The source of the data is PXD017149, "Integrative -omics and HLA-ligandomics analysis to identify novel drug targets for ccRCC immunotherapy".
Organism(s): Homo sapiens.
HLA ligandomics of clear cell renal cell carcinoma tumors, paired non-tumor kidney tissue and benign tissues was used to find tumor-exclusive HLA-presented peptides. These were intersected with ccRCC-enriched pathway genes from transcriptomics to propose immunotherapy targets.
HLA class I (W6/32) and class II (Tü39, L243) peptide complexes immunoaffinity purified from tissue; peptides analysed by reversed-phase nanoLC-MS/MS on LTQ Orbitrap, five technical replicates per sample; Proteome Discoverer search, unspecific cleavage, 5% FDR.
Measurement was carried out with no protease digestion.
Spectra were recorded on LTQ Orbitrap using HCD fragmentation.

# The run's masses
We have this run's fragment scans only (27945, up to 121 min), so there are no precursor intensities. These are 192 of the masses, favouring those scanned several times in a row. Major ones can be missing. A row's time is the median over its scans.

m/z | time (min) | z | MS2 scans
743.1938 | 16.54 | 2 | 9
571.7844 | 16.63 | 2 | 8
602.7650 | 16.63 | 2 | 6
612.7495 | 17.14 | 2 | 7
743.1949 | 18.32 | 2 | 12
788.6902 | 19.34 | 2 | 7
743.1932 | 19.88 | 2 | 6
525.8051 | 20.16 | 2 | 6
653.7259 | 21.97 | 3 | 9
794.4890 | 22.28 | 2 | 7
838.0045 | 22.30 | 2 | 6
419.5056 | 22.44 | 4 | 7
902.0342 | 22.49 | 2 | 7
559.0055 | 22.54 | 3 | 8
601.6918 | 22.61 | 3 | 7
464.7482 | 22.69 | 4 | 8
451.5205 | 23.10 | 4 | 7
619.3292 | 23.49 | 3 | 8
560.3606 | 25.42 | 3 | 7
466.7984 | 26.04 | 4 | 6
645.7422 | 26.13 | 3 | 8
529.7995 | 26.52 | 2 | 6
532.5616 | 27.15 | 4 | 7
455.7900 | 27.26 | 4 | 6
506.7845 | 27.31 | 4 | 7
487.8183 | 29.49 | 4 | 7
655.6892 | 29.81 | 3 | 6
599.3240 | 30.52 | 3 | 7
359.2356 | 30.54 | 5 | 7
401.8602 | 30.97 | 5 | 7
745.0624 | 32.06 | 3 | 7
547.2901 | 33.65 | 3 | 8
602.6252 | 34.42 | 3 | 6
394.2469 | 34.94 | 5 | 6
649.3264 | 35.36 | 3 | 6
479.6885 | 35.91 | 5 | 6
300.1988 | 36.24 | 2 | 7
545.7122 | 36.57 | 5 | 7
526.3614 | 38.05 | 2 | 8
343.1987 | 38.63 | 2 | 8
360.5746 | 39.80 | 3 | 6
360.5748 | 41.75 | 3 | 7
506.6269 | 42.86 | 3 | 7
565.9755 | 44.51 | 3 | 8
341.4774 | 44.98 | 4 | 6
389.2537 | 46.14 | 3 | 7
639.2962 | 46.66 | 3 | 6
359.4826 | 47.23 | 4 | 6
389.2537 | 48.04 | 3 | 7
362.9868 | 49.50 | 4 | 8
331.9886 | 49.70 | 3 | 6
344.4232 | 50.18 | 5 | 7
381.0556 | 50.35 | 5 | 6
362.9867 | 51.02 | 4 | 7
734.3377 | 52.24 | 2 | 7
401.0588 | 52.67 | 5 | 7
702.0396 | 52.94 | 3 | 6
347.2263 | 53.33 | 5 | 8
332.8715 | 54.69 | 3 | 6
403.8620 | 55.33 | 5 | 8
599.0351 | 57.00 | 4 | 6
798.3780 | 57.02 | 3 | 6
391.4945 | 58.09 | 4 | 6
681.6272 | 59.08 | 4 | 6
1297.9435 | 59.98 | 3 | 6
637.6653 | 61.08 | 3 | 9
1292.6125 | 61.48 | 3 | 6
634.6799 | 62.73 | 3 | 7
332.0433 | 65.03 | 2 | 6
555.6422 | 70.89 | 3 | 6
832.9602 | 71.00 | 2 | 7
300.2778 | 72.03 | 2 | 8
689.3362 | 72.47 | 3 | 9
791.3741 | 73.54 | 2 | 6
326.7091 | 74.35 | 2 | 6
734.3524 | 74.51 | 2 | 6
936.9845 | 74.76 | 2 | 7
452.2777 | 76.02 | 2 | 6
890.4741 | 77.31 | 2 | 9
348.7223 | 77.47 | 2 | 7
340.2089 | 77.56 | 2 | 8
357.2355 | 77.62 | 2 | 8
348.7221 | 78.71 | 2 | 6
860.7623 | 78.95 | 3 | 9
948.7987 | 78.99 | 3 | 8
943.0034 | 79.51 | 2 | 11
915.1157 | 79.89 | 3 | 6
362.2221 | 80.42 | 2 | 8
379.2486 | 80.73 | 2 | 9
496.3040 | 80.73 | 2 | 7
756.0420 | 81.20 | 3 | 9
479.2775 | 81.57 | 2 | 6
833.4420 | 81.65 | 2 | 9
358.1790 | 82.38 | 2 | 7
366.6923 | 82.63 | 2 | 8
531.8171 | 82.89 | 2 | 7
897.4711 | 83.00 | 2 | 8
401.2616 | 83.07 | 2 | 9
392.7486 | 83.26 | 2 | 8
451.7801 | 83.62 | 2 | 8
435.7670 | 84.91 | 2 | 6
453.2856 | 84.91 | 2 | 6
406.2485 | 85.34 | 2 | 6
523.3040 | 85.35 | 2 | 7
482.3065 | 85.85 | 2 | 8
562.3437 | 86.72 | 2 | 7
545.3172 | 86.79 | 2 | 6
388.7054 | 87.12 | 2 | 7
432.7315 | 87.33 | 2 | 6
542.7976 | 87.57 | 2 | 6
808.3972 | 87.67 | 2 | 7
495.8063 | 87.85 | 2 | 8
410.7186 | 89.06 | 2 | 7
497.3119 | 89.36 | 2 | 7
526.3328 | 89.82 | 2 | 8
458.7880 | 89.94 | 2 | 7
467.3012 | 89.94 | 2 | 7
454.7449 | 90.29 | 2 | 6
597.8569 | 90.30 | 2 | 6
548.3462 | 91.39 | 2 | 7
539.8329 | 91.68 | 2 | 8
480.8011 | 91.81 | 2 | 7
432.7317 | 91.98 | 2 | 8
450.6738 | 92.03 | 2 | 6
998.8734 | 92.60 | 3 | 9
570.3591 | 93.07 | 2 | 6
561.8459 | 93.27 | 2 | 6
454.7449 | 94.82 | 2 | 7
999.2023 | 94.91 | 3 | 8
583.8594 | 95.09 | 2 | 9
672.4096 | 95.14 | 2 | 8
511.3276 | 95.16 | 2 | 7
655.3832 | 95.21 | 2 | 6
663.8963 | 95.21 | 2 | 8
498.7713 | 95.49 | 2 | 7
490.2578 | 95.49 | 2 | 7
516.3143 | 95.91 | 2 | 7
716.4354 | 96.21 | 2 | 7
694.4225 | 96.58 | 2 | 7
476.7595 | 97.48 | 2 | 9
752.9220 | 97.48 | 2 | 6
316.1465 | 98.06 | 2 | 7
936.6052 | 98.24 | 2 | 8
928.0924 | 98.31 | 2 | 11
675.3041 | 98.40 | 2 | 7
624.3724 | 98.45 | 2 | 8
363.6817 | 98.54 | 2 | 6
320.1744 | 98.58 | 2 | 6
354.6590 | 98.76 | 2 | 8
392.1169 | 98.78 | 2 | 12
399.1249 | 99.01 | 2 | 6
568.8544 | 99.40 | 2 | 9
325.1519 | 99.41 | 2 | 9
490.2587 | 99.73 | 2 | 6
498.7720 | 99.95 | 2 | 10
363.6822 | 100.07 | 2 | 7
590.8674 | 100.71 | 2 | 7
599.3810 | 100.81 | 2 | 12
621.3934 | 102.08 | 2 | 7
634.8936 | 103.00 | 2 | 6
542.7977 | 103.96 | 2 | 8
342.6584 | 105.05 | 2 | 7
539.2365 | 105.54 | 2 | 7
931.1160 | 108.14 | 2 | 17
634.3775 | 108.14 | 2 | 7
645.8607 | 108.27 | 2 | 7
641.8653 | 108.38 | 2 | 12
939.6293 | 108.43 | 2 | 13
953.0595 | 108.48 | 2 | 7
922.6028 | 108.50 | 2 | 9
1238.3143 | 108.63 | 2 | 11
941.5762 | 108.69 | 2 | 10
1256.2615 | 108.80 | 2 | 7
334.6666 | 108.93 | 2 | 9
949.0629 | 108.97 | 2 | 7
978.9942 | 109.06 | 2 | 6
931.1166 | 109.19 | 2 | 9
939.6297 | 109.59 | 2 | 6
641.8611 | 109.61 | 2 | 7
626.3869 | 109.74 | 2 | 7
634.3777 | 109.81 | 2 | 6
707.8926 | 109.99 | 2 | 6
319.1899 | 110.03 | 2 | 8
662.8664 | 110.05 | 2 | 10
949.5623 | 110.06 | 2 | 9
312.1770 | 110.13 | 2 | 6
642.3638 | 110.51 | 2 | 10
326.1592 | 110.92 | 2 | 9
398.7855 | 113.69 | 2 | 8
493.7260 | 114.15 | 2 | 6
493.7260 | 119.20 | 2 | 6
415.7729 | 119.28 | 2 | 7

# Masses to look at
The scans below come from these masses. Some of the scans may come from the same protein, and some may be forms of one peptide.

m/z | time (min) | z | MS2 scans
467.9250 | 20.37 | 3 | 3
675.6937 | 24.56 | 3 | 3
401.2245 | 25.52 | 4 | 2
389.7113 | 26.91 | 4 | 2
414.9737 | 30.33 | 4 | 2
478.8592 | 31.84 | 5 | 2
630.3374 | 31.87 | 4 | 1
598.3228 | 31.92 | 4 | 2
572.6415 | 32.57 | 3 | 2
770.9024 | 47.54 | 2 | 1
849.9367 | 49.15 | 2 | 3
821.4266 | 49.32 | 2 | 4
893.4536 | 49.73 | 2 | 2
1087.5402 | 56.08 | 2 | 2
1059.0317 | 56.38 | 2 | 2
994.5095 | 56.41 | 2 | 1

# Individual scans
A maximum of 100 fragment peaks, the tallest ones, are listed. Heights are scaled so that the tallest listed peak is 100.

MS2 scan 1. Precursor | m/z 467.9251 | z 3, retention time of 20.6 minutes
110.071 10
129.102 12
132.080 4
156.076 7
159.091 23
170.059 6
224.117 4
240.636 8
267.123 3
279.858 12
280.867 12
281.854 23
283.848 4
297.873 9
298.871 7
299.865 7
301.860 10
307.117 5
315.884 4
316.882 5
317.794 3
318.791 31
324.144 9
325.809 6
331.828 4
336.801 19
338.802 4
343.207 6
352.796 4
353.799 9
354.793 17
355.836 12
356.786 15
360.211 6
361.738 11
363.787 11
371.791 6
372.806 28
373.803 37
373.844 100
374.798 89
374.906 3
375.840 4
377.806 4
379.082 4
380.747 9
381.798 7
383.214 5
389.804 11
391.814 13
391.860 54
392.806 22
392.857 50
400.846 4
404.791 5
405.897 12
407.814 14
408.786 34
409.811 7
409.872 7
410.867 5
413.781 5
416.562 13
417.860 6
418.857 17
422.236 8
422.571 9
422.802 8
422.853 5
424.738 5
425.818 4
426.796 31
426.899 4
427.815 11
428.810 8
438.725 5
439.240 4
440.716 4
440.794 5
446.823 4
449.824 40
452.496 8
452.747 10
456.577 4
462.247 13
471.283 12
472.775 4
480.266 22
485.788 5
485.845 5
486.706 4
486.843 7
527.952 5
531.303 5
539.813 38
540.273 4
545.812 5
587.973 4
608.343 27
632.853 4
Matched peaks:
156.076	y(1)
383.214	y(3)
480.266	y(4)
240.636	y(4)^2+
539.813	y(10)^2+
360.211	y(10)^3+
405.897	y(11)^3+
324.144	b(2)
608.343	b(4)
531.303	y(10)-17^2+
452.747	b(8)-18^2+
462.247	precursor-17^3+
110.071	imm. H
159.091	imm. W
Possible peptides: {"WHKRGGSLPARH": 0.90}

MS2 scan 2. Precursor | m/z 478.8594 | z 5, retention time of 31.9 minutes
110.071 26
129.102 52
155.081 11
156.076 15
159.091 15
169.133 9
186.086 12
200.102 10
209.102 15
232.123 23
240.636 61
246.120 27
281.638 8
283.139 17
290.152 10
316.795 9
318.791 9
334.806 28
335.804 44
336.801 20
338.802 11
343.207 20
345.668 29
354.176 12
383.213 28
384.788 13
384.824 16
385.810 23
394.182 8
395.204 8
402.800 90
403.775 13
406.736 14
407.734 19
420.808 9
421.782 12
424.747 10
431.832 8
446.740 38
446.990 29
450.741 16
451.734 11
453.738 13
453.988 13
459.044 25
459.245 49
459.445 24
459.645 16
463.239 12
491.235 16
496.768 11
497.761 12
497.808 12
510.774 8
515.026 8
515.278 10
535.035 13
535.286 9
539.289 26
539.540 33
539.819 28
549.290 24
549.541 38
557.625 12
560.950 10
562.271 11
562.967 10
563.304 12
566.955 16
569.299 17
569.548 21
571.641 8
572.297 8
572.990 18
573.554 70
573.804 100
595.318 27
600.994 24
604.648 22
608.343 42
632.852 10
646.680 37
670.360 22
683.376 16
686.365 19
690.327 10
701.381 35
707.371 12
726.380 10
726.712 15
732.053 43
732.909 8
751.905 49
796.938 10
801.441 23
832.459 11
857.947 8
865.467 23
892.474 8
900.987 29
Compared with scan 1, this peptide measures about 988.51 Da heavier. The peaks in common include that scan's y(1), y(3), y(4)^2+ and y(10)^2+.
Matched peaks:
156.076	y(1)
383.213	y(3)
240.636	y(4)^2+
539.819	y(10)^2+
608.343	y(11)^2+
701.381	y(12)^2+
751.905	y(13)^2+
801.441	y(14)^2+
865.467	y(15)^2+
900.987	y(16)^2+
600.994	y(16)^3+
646.680	y(17)^3+
670.360	y(18)^3+
732.053	y(20)^3+
459.044	y(21)^5+
395.204	b(8)^2+
463.239	y(4)-17
232.123	y(4)-17^2+
892.474	y(16)-17^2+
572.297	b(6)-18
169.133	a(2)
283.139	internal-PGQ
354.176	internal-PGQA
394.182	internal-GQAH
491.235	internal-PGQAH
562.271	internal-PGQAHA
110.071	imm. H
159.091	imm. W
459.245	y(21)^5+ isotope
459.445	y(21)^5+ 2nd isotope
459.645	y(21)^5+ 3rd isotope
Possible peptides: {"VPGQAHAQVTWHKRGGSLPARH": 0.99}

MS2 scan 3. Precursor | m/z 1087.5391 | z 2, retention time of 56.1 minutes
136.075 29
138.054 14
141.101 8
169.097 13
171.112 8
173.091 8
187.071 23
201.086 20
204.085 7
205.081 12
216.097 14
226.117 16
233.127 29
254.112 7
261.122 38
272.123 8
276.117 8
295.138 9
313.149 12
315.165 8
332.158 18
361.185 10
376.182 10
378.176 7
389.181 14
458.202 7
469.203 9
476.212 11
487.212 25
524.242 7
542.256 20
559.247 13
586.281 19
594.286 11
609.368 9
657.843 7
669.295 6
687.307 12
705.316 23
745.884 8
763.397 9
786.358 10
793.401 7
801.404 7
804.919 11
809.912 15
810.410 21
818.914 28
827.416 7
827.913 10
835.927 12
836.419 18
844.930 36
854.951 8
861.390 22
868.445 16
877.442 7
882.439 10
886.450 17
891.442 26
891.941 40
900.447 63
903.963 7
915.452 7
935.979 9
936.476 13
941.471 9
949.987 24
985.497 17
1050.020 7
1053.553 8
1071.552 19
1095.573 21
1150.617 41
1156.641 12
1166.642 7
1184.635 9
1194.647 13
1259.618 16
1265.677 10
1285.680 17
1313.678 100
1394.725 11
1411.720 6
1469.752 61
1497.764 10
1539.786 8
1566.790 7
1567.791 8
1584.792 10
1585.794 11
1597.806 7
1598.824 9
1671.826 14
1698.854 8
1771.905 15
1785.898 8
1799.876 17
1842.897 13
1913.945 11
Matched peaks:
205.081	y(2)
276.117	y(3)
861.390	y(9)
1259.618	y(12)
1469.752	y(14)
1597.806	y(15)
1698.854	y(16)
1785.898	y(17)
1842.897	y(18)
1913.945	y(19)
261.122	b(2)
332.158	b(3)
389.181	b(4)
476.212	b(5)
705.316	b(7)
915.452	b(9)
1071.552	b(10)
1184.635	b(11)
1313.678	b(12)
1497.764	b(14)
1584.792	b(15)
1671.826	b(16)
836.419	b(16)^2+
1799.876	b(17)
900.447	b(17)^2+
949.987	b(18)^2+
985.497	b(19)^2+
1050.020	b(20)^2+
187.071	y(2)-18
458.202	b(5)-18
559.247	b(6)-18
687.307	b(7)-18
1566.790	b(15)-18
827.416	b(16)-18^2+
891.442	b(17)-18^2+
941.471	b(18)-17^2+
233.127	a(2)
361.185	a(4)
1156.641	a(11)
1285.680	a(12)
141.101	internal-PA-28
169.097	internal-PA
171.112	internal-VA
173.091	internal-AE-28
201.086	internal-AE
216.097	internal-SQ
226.117	internal-QP
254.112	internal-PSS-18
272.123	internal-PSS
313.149	internal-PAGS
315.165	internal-SQV
487.212	internal-PSSSQ
542.256	internal-PAGSTQ
586.281	internal-PSSSQV
609.368	internal-PIRIE
136.075	imm. Y
827.913	b(16)-18^2+ isotope
891.941	b(17)-18^2+ isotope
1567.791	b(15)-18 isotope
1585.794	b(15) isotope
Possible peptides: {"YPAGSTQPIRIEPSSSQVAEG": 0.99}

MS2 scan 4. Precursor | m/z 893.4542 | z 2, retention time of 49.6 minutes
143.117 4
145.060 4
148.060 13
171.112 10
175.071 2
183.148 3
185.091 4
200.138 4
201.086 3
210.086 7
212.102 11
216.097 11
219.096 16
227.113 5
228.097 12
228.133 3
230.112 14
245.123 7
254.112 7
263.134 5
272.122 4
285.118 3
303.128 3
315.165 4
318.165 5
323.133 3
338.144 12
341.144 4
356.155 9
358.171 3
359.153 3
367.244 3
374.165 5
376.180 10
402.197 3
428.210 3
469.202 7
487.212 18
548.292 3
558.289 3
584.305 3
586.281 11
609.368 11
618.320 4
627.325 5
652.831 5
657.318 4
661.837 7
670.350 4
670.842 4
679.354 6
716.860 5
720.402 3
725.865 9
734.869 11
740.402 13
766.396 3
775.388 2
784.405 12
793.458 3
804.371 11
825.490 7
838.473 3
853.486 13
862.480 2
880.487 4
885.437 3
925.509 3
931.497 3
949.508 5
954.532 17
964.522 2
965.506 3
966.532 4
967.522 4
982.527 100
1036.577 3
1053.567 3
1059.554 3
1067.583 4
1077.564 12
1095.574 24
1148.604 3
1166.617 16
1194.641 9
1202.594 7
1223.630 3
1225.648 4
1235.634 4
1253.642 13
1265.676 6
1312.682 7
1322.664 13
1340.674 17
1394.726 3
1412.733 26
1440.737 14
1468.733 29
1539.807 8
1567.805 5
Matched peaks:
148.060	y(1)
219.096	y(2)
318.165	y(3)
804.371	y(8)
1202.594	y(11)
1412.733	y(13)
145.060	b(2)
374.165	b(4)
584.305	b(6)
740.402	b(7)
853.486	b(8)
982.527	b(9)
1166.617	b(11)
1253.642	b(12)
627.325	b(12)^2+
1340.674	b(13)
670.842	b(13)^2+
1468.733	b(14)
734.869	b(14)^2+
1567.805	b(15)
784.405	b(15)^2+
201.086	y(2)-18
428.210	y(4)-18
1394.726	y(13)-18
228.097	b(3)-18
356.155	b(4)-18
964.522	b(9)-18
965.506	b(9)-17
1148.604	b(11)-18
1235.634	b(12)-18
618.320	b(12)-18^2+
1322.664	b(13)-18
661.837	b(13)-18^2+
725.865	b(14)-18^2+
825.490	a(8)
954.532	a(9)
1225.648	a(12)
1312.682	a(13)
1440.737	a(14)
1539.807	a(15)
143.117	internal-VA-28
171.112	internal-VA
175.071	internal-SS
185.091	internal-PS
200.138	internal-QV-28
212.102	internal-TQ-18
216.097	internal-SQ
228.133	internal-QV
230.112	internal-TQ
254.112	internal-PSS-18
272.122	internal-PSS
285.118	internal-SSQ-18
303.128	internal-SSQ
315.165	internal-SQV
359.153	internal-PSSS
367.244	internal-PIR
402.197	internal-SSQV
487.212	internal-PSSSQ
586.281	internal-PSSSQV
609.368	internal-PIRIE
Possible peptides: {"GSTQPIRIEPSSSQVAE": 0.99}

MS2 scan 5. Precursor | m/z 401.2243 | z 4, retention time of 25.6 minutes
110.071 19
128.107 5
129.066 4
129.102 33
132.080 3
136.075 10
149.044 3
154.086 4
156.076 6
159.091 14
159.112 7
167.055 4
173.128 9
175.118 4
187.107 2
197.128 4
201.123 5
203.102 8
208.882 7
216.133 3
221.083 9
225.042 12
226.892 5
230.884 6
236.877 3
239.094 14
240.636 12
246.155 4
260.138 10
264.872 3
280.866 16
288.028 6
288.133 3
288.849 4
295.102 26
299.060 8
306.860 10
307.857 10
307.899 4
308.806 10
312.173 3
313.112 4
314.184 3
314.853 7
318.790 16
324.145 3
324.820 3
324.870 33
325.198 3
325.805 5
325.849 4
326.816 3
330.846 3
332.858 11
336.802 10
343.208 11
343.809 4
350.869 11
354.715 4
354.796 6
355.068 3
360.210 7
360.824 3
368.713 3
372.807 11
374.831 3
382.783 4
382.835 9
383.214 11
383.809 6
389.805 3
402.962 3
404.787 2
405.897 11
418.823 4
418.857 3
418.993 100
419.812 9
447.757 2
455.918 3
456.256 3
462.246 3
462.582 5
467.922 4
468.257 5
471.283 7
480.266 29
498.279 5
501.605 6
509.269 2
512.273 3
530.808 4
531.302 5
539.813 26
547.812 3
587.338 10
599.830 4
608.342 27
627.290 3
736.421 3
Compared with scan 1, the neutral mass is about 200.11 Da heavier. Recurring here: that scan's y(1), y(3), y(4), y(4)^2+, y(10)^2+, y(10)^3+ and y(11)^3+.
Matched peaks:
156.076	y(1)
312.173	y(2)
383.214	y(3)
480.266	y(4)
240.636	y(4)^2+
539.813	y(10)^2+
360.210	y(10)^3+
608.342	y(11)^2+
405.897	y(11)^3+
467.922	y(12)^3+
501.605	y(13)^3+
201.123	b(2)
530.808	y(10)-18^2+
531.302	y(10)-17^2+
599.830	y(11)-17^2+
173.128	a(2)
325.198	internal-PAR
110.071	imm. H
159.091	imm. W
468.257	y(12)^3+ isotope
Possible peptides: {"VTWHKRGGSLPARH": 0.99}

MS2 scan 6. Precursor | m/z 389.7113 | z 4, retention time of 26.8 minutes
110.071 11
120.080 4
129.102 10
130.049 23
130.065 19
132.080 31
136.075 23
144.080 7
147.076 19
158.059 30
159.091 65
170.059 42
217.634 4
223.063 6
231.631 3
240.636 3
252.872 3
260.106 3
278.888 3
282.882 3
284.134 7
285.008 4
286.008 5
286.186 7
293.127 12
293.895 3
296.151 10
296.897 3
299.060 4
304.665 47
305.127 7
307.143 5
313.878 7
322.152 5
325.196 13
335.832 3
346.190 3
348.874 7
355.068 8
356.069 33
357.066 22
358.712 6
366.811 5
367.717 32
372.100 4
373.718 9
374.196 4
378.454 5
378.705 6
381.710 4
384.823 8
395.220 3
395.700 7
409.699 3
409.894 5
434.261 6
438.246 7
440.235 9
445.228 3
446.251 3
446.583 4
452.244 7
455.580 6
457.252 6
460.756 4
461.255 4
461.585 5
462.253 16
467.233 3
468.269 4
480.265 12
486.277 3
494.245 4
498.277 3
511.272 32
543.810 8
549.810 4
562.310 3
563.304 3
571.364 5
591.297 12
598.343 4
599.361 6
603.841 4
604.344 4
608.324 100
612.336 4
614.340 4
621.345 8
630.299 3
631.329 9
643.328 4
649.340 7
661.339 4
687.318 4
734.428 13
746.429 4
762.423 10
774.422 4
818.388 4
Matched peaks:
147.076	y(1)
284.134	y(2)
440.235	y(3)
511.272	y(4)
608.324	y(5)
304.665	y(5)^2+
603.841	y(11)^2+
457.252	y(12)^3+
346.190	b(5)^2+
130.049	y(1)-17
494.245	y(4)-17
591.297	y(5)-17
296.151	y(5)-17^2+
818.388	b(7)-17
409.699	b(7)-17^2+
322.152	a(2)
325.196	internal-PAR
462.253	internal-PARH
110.071	imm. H
136.075	imm. Y
159.091	imm. W
604.344	y(11)^2+ isotope
Possible peptides: {"WYKRGGSLPARHQ": 0.99}

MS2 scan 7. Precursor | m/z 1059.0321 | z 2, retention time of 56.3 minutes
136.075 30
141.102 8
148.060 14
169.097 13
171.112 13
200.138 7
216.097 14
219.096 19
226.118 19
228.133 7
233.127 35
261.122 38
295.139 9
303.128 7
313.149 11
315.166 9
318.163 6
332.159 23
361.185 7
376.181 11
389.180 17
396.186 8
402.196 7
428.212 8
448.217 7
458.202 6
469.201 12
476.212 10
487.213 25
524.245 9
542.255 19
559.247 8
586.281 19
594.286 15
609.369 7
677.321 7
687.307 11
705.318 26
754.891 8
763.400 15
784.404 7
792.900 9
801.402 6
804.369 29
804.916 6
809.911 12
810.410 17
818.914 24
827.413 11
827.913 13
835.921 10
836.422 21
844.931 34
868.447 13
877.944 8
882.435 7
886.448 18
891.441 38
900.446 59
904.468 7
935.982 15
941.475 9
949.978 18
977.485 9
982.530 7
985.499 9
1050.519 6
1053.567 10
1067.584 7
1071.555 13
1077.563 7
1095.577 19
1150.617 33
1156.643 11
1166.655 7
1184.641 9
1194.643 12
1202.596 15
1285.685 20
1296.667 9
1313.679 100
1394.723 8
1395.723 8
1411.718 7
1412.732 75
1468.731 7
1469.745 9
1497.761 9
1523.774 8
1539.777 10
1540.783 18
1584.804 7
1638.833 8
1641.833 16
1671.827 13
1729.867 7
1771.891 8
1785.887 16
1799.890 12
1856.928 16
Against scan 3, this peptide measures about 57.01 Da lighter. Shared peaks include scan 3's b(14), b(15), b(16), b(16)^2+, b(17), b(17)^2+, b(18)^2+ and b(19)^2+. Moved by the same mass: that scan's y(3) to 219.096 (y(2) here), y(9) to 804.369 (y(8) here), y(12) to 1202.596 (y(11) here), y(14) to 1412.732 (y(13) here), y(15) to 1540.783 (y(14) here).
Matched peaks:
148.060	y(1)
219.096	y(2)
318.163	y(3)
804.369	y(8)
1202.596	y(11)
1412.732	y(13)
1540.783	y(14)
1641.833	y(15)
1785.887	y(17)
1856.928	y(18)
977.485	y(19)^2+
261.122	b(2)
332.159	b(3)
389.180	b(4)
476.212	b(5)
705.318	b(7)
1071.555	b(10)
1184.641	b(11)
1313.679	b(12)
1497.761	b(14)
1584.804	b(15)
792.900	b(15)^2+
1671.827	b(16)
836.422	b(16)^2+
1799.890	b(17)
900.446	b(17)^2+
949.978	b(18)^2+
985.499	b(19)^2+
428.212	y(4)-18
1394.723	y(13)-18
1523.774	y(14)-17
458.202	b(5)-18
559.247	b(6)-18
687.307	b(7)-18
827.413	b(16)-18^2+
891.441	b(17)-18^2+
941.475	b(18)-17^2+
233.127	a(2)
361.185	a(4)
448.217	a(5)
677.321	a(7)
1156.643	a(11)
1285.685	a(12)
1771.891	a(17)
1050.519	precursor-17^2+
141.102	internal-PA-28
169.097	internal-PA
171.112	internal-VA
200.138	internal-QV-28
216.097	internal-SQ
226.118	internal-QP
228.133	internal-QV
303.128	internal-SSQ
313.149	internal-PAGS
315.166	internal-SQV
402.196	internal-SSQV
487.213	internal-PSSSQ
542.255	internal-PAGSTQ
586.281	internal-PSSSQV
609.369	internal-PIRIE
136.075	imm. Y
827.913	b(16)-18^2+ isotope
1395.723	y(13)-18 isotope
Possible peptides: {"YPAGSTQPIRIEPSSSQVAE": 0.99}

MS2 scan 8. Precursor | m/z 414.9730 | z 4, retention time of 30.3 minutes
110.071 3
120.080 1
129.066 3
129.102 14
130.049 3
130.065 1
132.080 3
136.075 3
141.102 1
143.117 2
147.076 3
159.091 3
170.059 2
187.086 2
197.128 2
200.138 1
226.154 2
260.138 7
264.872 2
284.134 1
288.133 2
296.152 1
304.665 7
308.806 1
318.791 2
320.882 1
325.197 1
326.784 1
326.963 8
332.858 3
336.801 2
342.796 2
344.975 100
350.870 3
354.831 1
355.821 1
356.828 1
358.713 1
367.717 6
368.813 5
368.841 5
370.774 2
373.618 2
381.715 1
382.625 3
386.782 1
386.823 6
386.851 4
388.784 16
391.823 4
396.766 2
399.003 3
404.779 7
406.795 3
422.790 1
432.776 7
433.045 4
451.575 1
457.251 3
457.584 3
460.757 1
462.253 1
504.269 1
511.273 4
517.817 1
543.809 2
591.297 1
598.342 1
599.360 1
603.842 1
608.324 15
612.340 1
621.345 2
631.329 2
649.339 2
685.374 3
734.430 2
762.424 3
Compared with scan 6, the neutral mass is about 101.05 Da heavier. Recurring here: that scan's y(1), y(2), y(4), y(5), y(5)^2+, y(11)^2+ and y(12)^3+.
Matched peaks:
147.076	y(1)
284.134	y(2)
511.273	y(4)
608.324	y(5)
304.665	y(5)^2+
603.842	y(11)^2+
685.374	y(12)^2+
457.251	y(12)^3+
288.133	b(2)
504.269	b(13)^3+
129.066	y(1)-18
130.049	y(1)-17
591.297	y(5)-17
296.152	y(5)-17^2+
260.138	a(2)
110.071	imm. H
136.075	imm. Y
159.091	imm. W
457.584	y(12)^3+ isotope
Possible peptides: {"TWYKRGGSLPARHQ": 0.90}

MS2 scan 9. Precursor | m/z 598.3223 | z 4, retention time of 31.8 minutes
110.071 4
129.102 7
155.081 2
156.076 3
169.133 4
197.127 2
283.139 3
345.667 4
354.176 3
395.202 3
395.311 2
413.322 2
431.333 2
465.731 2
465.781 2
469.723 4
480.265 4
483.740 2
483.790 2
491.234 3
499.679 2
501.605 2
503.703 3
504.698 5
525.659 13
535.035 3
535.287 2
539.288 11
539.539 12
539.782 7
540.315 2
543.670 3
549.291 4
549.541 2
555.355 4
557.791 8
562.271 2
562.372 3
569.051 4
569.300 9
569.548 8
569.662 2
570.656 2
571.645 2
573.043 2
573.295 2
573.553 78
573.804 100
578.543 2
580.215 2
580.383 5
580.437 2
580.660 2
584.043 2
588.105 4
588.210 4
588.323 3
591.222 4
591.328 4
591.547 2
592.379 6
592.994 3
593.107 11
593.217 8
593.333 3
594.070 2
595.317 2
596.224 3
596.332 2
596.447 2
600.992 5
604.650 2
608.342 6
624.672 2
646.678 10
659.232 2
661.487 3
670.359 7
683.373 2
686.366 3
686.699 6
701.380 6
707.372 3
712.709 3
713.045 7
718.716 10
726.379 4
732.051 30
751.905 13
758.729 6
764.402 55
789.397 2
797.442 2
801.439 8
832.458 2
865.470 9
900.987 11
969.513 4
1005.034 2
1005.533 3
The same neutral mass as scan 2, in a different charge state and at about the same time. The peaks in common include that scan's y(13)^2+, y(14)^2+, y(15)^2+, y(16)^2+, y(16)^3+, y(17)^3+, y(18)^3+ and y(20)^3+.
Matched peaks:
156.076	y(1)
480.265	y(4)
608.342	y(11)^2+
701.380	y(12)^2+
751.905	y(13)^2+
501.605	y(13)^3+
801.439	y(14)^2+
865.470	y(15)^2+
900.987	y(16)^2+
600.992	y(16)^3+
969.513	y(17)^2+
646.678	y(17)^3+
1005.034	y(18)^2+
670.359	y(18)^3+
713.045	y(19)^3+
535.035	y(19)^4+
732.051	y(20)^3+
549.291	y(20)^4+
764.402	y(21)^3+
573.553	y(21)^4+
197.127	b(2)
789.397	b(8)
395.202	b(8)^2+
169.133	a(2)
594.070	precursor-17^4+
283.139	internal-PGQ
354.176	internal-PGQA
491.234	internal-PGQAH
562.271	internal-PGQAHA
110.071	imm. H
535.287	y(19)^4+ isotope
549.541	y(20)^4+ isotope
573.804	y(21)^4+ isotope
1005.533	y(18)^2+ isotope
Possible peptides: {"VPGQAHAQVTWHKRGGSLPARH": 0.99}

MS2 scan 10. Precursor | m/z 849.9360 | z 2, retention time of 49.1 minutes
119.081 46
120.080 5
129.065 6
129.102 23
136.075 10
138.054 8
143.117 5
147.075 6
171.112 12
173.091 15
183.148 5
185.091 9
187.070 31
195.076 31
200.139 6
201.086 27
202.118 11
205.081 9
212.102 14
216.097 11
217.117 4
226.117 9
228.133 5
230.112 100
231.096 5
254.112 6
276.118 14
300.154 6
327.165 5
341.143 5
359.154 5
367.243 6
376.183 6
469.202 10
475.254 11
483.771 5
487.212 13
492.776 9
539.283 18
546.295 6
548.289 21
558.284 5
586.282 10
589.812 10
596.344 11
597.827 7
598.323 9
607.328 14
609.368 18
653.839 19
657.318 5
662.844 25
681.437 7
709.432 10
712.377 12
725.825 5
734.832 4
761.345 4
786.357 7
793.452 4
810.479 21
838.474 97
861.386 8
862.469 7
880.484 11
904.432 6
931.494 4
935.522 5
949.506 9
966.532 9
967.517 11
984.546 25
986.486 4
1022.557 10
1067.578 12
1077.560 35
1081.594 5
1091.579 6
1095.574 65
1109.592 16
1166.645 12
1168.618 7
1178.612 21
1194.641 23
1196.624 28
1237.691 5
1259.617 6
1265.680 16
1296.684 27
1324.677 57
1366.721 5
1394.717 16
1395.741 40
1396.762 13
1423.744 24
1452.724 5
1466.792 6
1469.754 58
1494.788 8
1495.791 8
Relative to scan 3, the neutral mass is about 475.21 Da lighter. Recurring here: that scan's y(2), y(3), y(9), y(12) and y(14). Moved by the same mass: that scan's b(7) to 230.112 (b(2) here), b(10) to 596.344 (b(5) here), b(11) to 709.432 (b(6) here), b(12) to 838.474 (b(7) here), b(14) to 1022.557 (b(9) here).
Matched peaks:
205.081	y(2)
276.118	y(3)
861.386	y(9)
1259.617	y(12)
1469.754	y(14)
230.112	b(2)
327.165	b(3)
596.344	b(5)
709.432	b(6)
838.474	b(7)
935.522	b(8)
1022.557	b(9)
1109.592	b(10)
1196.624	b(11)
1324.677	b(12)
662.844	b(12)^2+
1423.744	b(13)
712.377	b(13)^2+
1494.788	b(14)
187.070	y(2)-18
1452.724	y(14)-17
212.102	b(2)-18
1091.579	b(10)-18
546.295	b(10)-18^2+
1178.612	b(11)-18
589.812	b(11)-18^2+
653.839	b(12)-18^2+
202.118	a(2)
681.437	a(6)
810.479	a(7)
1081.594	a(10)
1296.684	a(12)
1466.792	a(14)
143.117	internal-VA-28
171.112	internal-VA
173.091	internal-AE-28
185.091	internal-PS
200.139	internal-QV-28
201.086	internal-AE
216.097	internal-SQ
226.117	internal-QP
228.133	internal-QV
300.154	internal-VAE
359.154	internal-PSSS
367.243	internal-PIR
487.212	internal-PSSSQ
586.282	internal-PSSSQV
609.368	internal-PIRIE
1495.791	b(14) isotope
Possible peptides: {"TQPIRIEPSSSQVAEG": 0.99}

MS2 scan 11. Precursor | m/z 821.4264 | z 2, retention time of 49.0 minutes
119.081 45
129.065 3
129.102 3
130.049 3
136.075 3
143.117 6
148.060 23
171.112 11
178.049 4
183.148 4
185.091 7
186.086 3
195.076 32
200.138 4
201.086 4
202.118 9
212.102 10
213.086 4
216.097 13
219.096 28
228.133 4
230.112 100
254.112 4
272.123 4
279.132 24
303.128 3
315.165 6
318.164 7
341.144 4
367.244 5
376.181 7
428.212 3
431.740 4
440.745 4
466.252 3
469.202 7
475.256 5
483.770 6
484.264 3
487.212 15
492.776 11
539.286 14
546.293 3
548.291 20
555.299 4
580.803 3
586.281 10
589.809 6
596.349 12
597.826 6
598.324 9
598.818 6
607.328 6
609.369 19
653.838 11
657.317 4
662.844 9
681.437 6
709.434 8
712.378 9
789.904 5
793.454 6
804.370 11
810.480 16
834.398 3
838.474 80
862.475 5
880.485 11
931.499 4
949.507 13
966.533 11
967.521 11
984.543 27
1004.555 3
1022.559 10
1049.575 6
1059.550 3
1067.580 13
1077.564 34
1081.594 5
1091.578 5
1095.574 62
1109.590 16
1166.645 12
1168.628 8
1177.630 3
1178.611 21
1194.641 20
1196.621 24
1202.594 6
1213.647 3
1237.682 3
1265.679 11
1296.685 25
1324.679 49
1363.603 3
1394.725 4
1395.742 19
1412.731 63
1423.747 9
Compared with scan 10, the neutral mass is about 57.02 Da lighter. Shared peaks include that scan's b(7), b(9), b(10), b(11), b(12), b(12)^2+, b(13) and b(13)^2+. Moved by the same mass: that scan's y(2) to 148.060 (y(1) here), y(3) to 219.096 (y(2) here), y(9) to 804.370 (y(8) here), y(12) to 1202.594 (y(11) here), y(14) to 1412.731 (y(13) here).
Matched peaks:
148.060	y(1)
219.096	y(2)
318.164	y(3)
804.370	y(8)
1202.594	y(11)
1412.731	y(13)
230.112	b(2)
596.349	b(5)
709.434	b(6)
838.474	b(7)
1022.559	b(9)
1109.590	b(10)
555.299	b(10)^2+
1196.621	b(11)
598.818	b(11)^2+
1324.679	b(12)
662.844	b(12)^2+
1423.747	b(13)
712.378	b(13)^2+
130.049	y(1)-18
201.086	y(2)-18
428.212	y(4)-18
1394.725	y(13)-18
212.102	b(2)-18
213.086	b(2)-17
1004.555	b(9)-18
1091.578	b(10)-18
546.293	b(10)-18^2+
1178.611	b(11)-18
589.809	b(11)-18^2+
653.838	b(12)-18^2+
202.118	a(2)
681.437	a(6)
810.480	a(7)
1081.594	a(10)
1168.628	a(11)
1296.685	a(12)
143.117	internal-VA-28
171.112	internal-VA
185.091	internal-PS
200.138	internal-QV-28
216.097	internal-SQ
228.133	internal-QV
254.112	internal-PSS-18
272.123	internal-PSS
303.128	internal-SSQ
315.165	internal-SQV
367.244	internal-PIR
487.212	internal-PSSSQ
586.281	internal-PSSSQV
609.369	internal-PIRIE
Possible peptides: {"TQPIRIEPSSSQVAE": 0.99}

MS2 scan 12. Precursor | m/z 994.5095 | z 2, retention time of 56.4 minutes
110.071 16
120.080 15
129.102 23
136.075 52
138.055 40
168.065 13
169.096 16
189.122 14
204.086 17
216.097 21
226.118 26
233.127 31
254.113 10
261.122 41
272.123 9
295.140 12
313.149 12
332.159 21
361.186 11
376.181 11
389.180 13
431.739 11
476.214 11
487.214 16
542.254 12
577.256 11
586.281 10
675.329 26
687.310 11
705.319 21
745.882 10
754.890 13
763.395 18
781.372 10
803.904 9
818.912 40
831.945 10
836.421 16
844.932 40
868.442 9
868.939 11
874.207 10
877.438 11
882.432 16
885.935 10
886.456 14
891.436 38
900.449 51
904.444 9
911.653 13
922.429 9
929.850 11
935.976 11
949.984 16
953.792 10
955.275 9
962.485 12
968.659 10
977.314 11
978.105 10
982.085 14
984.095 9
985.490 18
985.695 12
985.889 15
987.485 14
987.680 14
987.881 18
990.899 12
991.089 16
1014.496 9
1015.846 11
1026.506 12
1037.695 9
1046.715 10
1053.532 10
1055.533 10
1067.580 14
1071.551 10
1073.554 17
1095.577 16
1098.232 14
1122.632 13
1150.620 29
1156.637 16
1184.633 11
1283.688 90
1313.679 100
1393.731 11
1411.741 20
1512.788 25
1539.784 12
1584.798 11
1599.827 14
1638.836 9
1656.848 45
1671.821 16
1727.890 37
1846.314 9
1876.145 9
Against scan 7, the neutral mass is about 129.05 Da lighter. Recurring here: that scan's b(10), b(11), b(12), b(15), b(16), b(16)^2+, b(17)^2+ and b(18)^2+. Moved by the same mass: that scan's y(3) to 189.122 (y(2) here), y(8) to 675.329 (y(7) here), y(11) to 1073.554 (y(10) here), y(13) to 1283.688 (y(12) here), y(14) to 1411.741 (y(13) here).
Matched peaks:
189.122	y(2)
675.329	y(7)
1073.554	y(10)
1283.688	y(12)
1411.741	y(13)
1512.788	y(14)
1599.827	y(15)
1656.848	y(16)
1727.890	y(17)
261.122	b(2)
332.159	b(3)
389.180	b(4)
476.214	b(5)
577.256	b(6)
705.319	b(7)
1071.551	b(10)
1184.633	b(11)
1313.679	b(12)
1584.798	b(15)
1671.821	b(16)
836.421	b(16)^2+
900.449	b(17)^2+
949.984	b(18)^2+
1055.533	y(10)-18
1638.836	y(16)-18
687.310	b(7)-18
1053.532	b(10)-18
891.436	b(17)-18^2+
233.127	a(2)
361.186	a(4)
1156.637	a(11)
985.490	precursor-18^2+
169.096	internal-PA
216.097	internal-SQ
226.118	internal-QP
254.113	internal-PSS-18
272.123	internal-PSS
313.149	internal-PAGS
487.214	internal-PSSSQ
542.254	internal-PAGSTQ
586.281	internal-PSSSQV
136.075	imm. Y
Possible peptides: {"YPAGSTQPIRIEPSSSQVA": 0.99}

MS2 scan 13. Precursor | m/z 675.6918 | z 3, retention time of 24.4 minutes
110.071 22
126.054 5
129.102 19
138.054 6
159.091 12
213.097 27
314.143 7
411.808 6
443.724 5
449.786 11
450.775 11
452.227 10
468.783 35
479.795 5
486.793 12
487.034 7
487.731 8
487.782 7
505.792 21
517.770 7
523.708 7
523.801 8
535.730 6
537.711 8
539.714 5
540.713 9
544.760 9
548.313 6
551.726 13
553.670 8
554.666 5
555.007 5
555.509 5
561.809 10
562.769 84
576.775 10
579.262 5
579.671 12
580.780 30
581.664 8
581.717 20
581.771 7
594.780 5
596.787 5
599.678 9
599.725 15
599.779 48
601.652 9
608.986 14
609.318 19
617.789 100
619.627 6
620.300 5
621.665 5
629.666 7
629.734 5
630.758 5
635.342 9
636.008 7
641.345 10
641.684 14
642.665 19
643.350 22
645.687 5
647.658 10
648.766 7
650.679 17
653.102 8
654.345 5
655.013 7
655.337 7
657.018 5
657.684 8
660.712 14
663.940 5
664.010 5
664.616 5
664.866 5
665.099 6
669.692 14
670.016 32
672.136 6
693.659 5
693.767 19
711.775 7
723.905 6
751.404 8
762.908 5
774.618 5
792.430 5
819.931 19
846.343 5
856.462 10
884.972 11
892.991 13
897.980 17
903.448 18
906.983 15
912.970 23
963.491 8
Relative to scan 5, this peptide measures about 423.19 Da heavier. Moved by the same mass, divided by the ion's charge: scan 5's y(1) to 579.262 (y(5) here), y(4) to 903.448 (y(8) here), y(4)^2+ to 452.227 (y(8)^2+ here), y(10)^2+ to 751.404 (y(14)^2+ here), y(11)^2+ to 819.931 (y(15)^2+ here).
Matched peaks:
213.097	y(2)
314.143	y(3)
579.262	y(5)
903.448	y(8)
452.227	y(8)^2+
751.404	y(14)^2+
819.931	y(15)^2+
912.970	y(16)^2+
608.986	y(16)^3+
963.491	y(17)^2+
642.665	y(17)^3+
561.809	b(10)^2+
723.905	b(13)^2+
792.430	b(14)^2+
856.462	b(15)^2+
906.983	b(16)^2+
897.980	b(16)-18^2+
670.016	precursor-17^3+
110.071	imm. H
159.091	imm. W
609.318	y(16)^3+ isotope
Possible peptides: {"VTWHKRGGSLPARHQTHG": 0.99}

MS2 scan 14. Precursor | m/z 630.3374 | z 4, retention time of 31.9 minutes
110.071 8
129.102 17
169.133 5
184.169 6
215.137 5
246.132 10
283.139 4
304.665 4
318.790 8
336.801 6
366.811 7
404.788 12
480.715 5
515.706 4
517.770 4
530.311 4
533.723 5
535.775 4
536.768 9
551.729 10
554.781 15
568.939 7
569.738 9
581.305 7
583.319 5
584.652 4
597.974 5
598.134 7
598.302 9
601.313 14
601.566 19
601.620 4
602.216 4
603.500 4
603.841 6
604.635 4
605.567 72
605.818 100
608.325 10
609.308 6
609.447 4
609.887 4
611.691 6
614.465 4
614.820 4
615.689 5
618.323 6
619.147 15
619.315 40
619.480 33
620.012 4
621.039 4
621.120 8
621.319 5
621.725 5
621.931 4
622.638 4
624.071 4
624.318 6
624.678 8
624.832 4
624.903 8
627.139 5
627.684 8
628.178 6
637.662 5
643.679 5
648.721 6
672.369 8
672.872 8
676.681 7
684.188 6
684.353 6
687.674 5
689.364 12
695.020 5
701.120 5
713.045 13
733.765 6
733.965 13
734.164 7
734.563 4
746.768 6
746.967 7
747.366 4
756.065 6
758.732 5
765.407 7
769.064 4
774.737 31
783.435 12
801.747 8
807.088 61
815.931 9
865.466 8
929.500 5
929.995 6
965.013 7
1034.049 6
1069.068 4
Compared with scan 2, the neutral mass is about 128.06 Da heavier. Shifted by that mass, divided by the ion's charge: scan 2's y(4)^2+ to 304.665 (y(5)^2+ here), y(10)^2+ to 603.841 (y(11)^2+ here), y(11)^2+ to 672.369 (y(12)^2+ here), y(12)^2+ to 765.407 (y(13)^2+ here), y(13)^2+ to 815.931 (y(14)^2+ here).
Matched peaks:
608.325	y(5)
304.665	y(5)^2+
865.466	y(8)
603.841	y(11)^2+
672.369	y(12)^2+
765.407	y(13)^2+
815.931	y(14)^2+
929.500	y(16)^2+
965.013	y(17)^2+
643.679	y(17)^3+
689.364	y(18)^3+
1069.068	y(19)^2+
713.045	y(19)^3+
774.737	y(21)^3+
581.305	y(21)^4+
807.088	y(22)^3+
605.567	y(22)^4+
637.662	b(18)^3+
169.133	a(2)
283.139	internal-PGQ
110.071	imm. H
605.818	y(22)^4+ isotope
672.872	y(12)^2+ isotope
929.995	y(16)^2+ isotope
Possible peptides: {"VPGQAHAQVTWHKRGGSLPARHQ": 0.99}

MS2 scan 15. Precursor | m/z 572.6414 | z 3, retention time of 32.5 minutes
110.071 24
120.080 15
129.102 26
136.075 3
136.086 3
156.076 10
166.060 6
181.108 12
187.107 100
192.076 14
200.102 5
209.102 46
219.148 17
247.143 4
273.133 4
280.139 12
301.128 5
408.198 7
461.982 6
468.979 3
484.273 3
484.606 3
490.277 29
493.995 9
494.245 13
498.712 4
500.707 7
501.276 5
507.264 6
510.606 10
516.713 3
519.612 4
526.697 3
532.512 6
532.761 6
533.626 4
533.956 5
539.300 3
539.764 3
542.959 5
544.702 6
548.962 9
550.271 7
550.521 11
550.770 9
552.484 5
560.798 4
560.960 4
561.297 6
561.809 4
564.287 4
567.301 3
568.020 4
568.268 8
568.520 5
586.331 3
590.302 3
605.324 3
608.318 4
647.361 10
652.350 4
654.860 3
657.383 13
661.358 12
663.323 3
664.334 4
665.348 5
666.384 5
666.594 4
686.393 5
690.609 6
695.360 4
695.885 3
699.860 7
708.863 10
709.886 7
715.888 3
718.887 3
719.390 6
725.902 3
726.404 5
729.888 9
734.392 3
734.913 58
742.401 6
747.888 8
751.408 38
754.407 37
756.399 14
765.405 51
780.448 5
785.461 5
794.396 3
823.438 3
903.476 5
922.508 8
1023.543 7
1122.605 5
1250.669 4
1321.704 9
Matched peaks:
187.107	y(2)
785.461	y(8)
922.508	y(9)
605.324	y(11)^2+
654.860	y(12)^2+
718.887	y(13)^2+
754.407	y(14)^2+
548.962	y(15)^3+
209.102	b(2)
280.139	b(3)
408.198	b(4)
507.264	b(5)
608.318	b(6)
794.396	b(7)
665.348	b(12)^2+
708.863	b(13)^2+
765.405	b(14)^2+
709.886	y(13)-18^2+
590.302	b(6)-18
699.860	b(13)-18^2+
756.399	b(14)-18^2+
181.108	a(2)
110.071	imm. H
719.390	y(13)^2+ isotope
Possible peptides: {"AHAQVTWHKRGGSLPA": 0.99}

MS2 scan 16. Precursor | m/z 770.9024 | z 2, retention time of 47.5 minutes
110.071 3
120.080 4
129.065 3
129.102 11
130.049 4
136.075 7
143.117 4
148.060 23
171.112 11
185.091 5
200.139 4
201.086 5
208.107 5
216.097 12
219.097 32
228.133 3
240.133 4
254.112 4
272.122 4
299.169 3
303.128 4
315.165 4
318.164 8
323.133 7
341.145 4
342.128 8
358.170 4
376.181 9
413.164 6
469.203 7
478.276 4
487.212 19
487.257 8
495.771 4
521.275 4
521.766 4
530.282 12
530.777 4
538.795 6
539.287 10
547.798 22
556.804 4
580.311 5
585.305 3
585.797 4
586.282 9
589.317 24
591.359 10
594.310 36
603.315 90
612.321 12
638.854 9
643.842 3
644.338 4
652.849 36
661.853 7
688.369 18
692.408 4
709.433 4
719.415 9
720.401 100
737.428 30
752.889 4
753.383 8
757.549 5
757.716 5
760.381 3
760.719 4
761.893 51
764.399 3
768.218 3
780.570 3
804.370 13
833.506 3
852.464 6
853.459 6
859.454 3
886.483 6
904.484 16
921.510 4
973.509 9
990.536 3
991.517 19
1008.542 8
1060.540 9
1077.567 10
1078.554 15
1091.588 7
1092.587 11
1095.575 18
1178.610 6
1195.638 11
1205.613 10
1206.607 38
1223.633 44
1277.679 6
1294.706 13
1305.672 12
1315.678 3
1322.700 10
Relative to scan 11, this peptide measures about 101.05 Da lighter. Recurring here: scan 11's y(1), y(2), y(3) and y(8). Shifted by that mass: that scan's b(7) to 737.428 (b(6) here), b(9) to 921.510 (b(8) here), b(10) to 1008.542 (b(9) here), b(11) to 1095.575 (b(10) here), b(12) to 1223.633 (b(11) here).
Matched peaks:
148.060	y(1)
219.097	y(2)
318.164	y(3)
804.370	y(8)
1315.678	y(12)
737.428	b(6)
921.510	b(8)
1008.542	b(9)
1095.575	b(10)
1223.633	b(11)
612.321	b(11)^2+
1322.700	b(12)
661.853	b(12)^2+
130.049	y(1)-18
201.086	y(2)-18
208.107	b(2)-18
478.276	b(4)-17
591.359	b(5)-17
719.415	b(6)-18
720.401	b(6)-17
904.484	b(8)-17
990.536	b(9)-18
991.517	b(9)-17
495.771	b(9)-18^2+
1077.567	b(10)-18
1078.554	b(10)-17
539.287	b(10)-18^2+
1205.613	b(11)-18
1206.607	b(11)-17
603.315	b(11)-18^2+
1305.672	b(12)-17
652.849	b(12)-18^2+
688.369	b(13)-18^2+
709.433	a(6)
1195.638	a(11)
1294.706	a(12)
761.893	precursor-18^2+
143.117	internal-VA-28
171.112	internal-VA
185.091	internal-PS
200.139	internal-QV-28
216.097	internal-SQ
228.133	internal-QV
254.112	internal-PSS-18
272.122	internal-PSS
299.169	internal-QVA
303.128	internal-SSQ
315.165	internal-SQV
487.212	internal-PSSSQ
586.282	internal-PSSSQV
Possible peptides: {"QPIRIEPSSSQVAE": 0.99}

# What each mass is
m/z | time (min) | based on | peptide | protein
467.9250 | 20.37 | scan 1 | WHKRGGSLPARH | HSPG2
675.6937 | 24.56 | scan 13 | VTWHKRGGSLPARHQTHG | HSPG2
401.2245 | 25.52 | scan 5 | VTWHKRGGSLPARH | HSPG2
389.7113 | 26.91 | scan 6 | WYKRGGSLPARHQ | HSPG2
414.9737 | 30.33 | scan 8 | TWYKRGGSLPARHQ | HSPG2
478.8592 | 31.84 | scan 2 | VPGQAHAQVTWHKRGGSLPARH | HSPG2
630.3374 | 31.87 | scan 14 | VPGQAHAQVTWHKRGGSLPARHQ | HSPG2
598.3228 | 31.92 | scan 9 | VPGQAHAQVTWHKRGGSLPARH | HSPG2
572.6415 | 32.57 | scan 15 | AHAQVTWHKRGGSLPA | HSPG2
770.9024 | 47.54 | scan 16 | QPIRIEPSSSQVAE | HSPG2
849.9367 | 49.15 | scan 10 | TQPIRIEPSSSQVAEG | HSPG2
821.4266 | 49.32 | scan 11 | TQPIRIEPSSSQVAE | HSPG2
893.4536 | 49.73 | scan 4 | GSTQPIRIEPSSSQVAE | HSPG2
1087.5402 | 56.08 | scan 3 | YPAGSTQPIRIEPSSSQVAEG | HSPG2
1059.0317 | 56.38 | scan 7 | YPAGSTQPIRIEPSSSQVAE | HSPG2
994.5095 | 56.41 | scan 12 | YPAGSTQPIRIEPSSSQVA | HSPG2

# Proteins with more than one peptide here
- Scans 1, 2, 3, 4, 5, 6, 7, 8, 9, 10, 11, 12, 13, 14, 15 and 16: 15 peptides of Basement membrane-specific heparan sulfate proteoglycan core protein (HSPG2, P98160). These scans cover residues 2175-2200, 2277-2290 and 2335-2355 of its 4391 residues.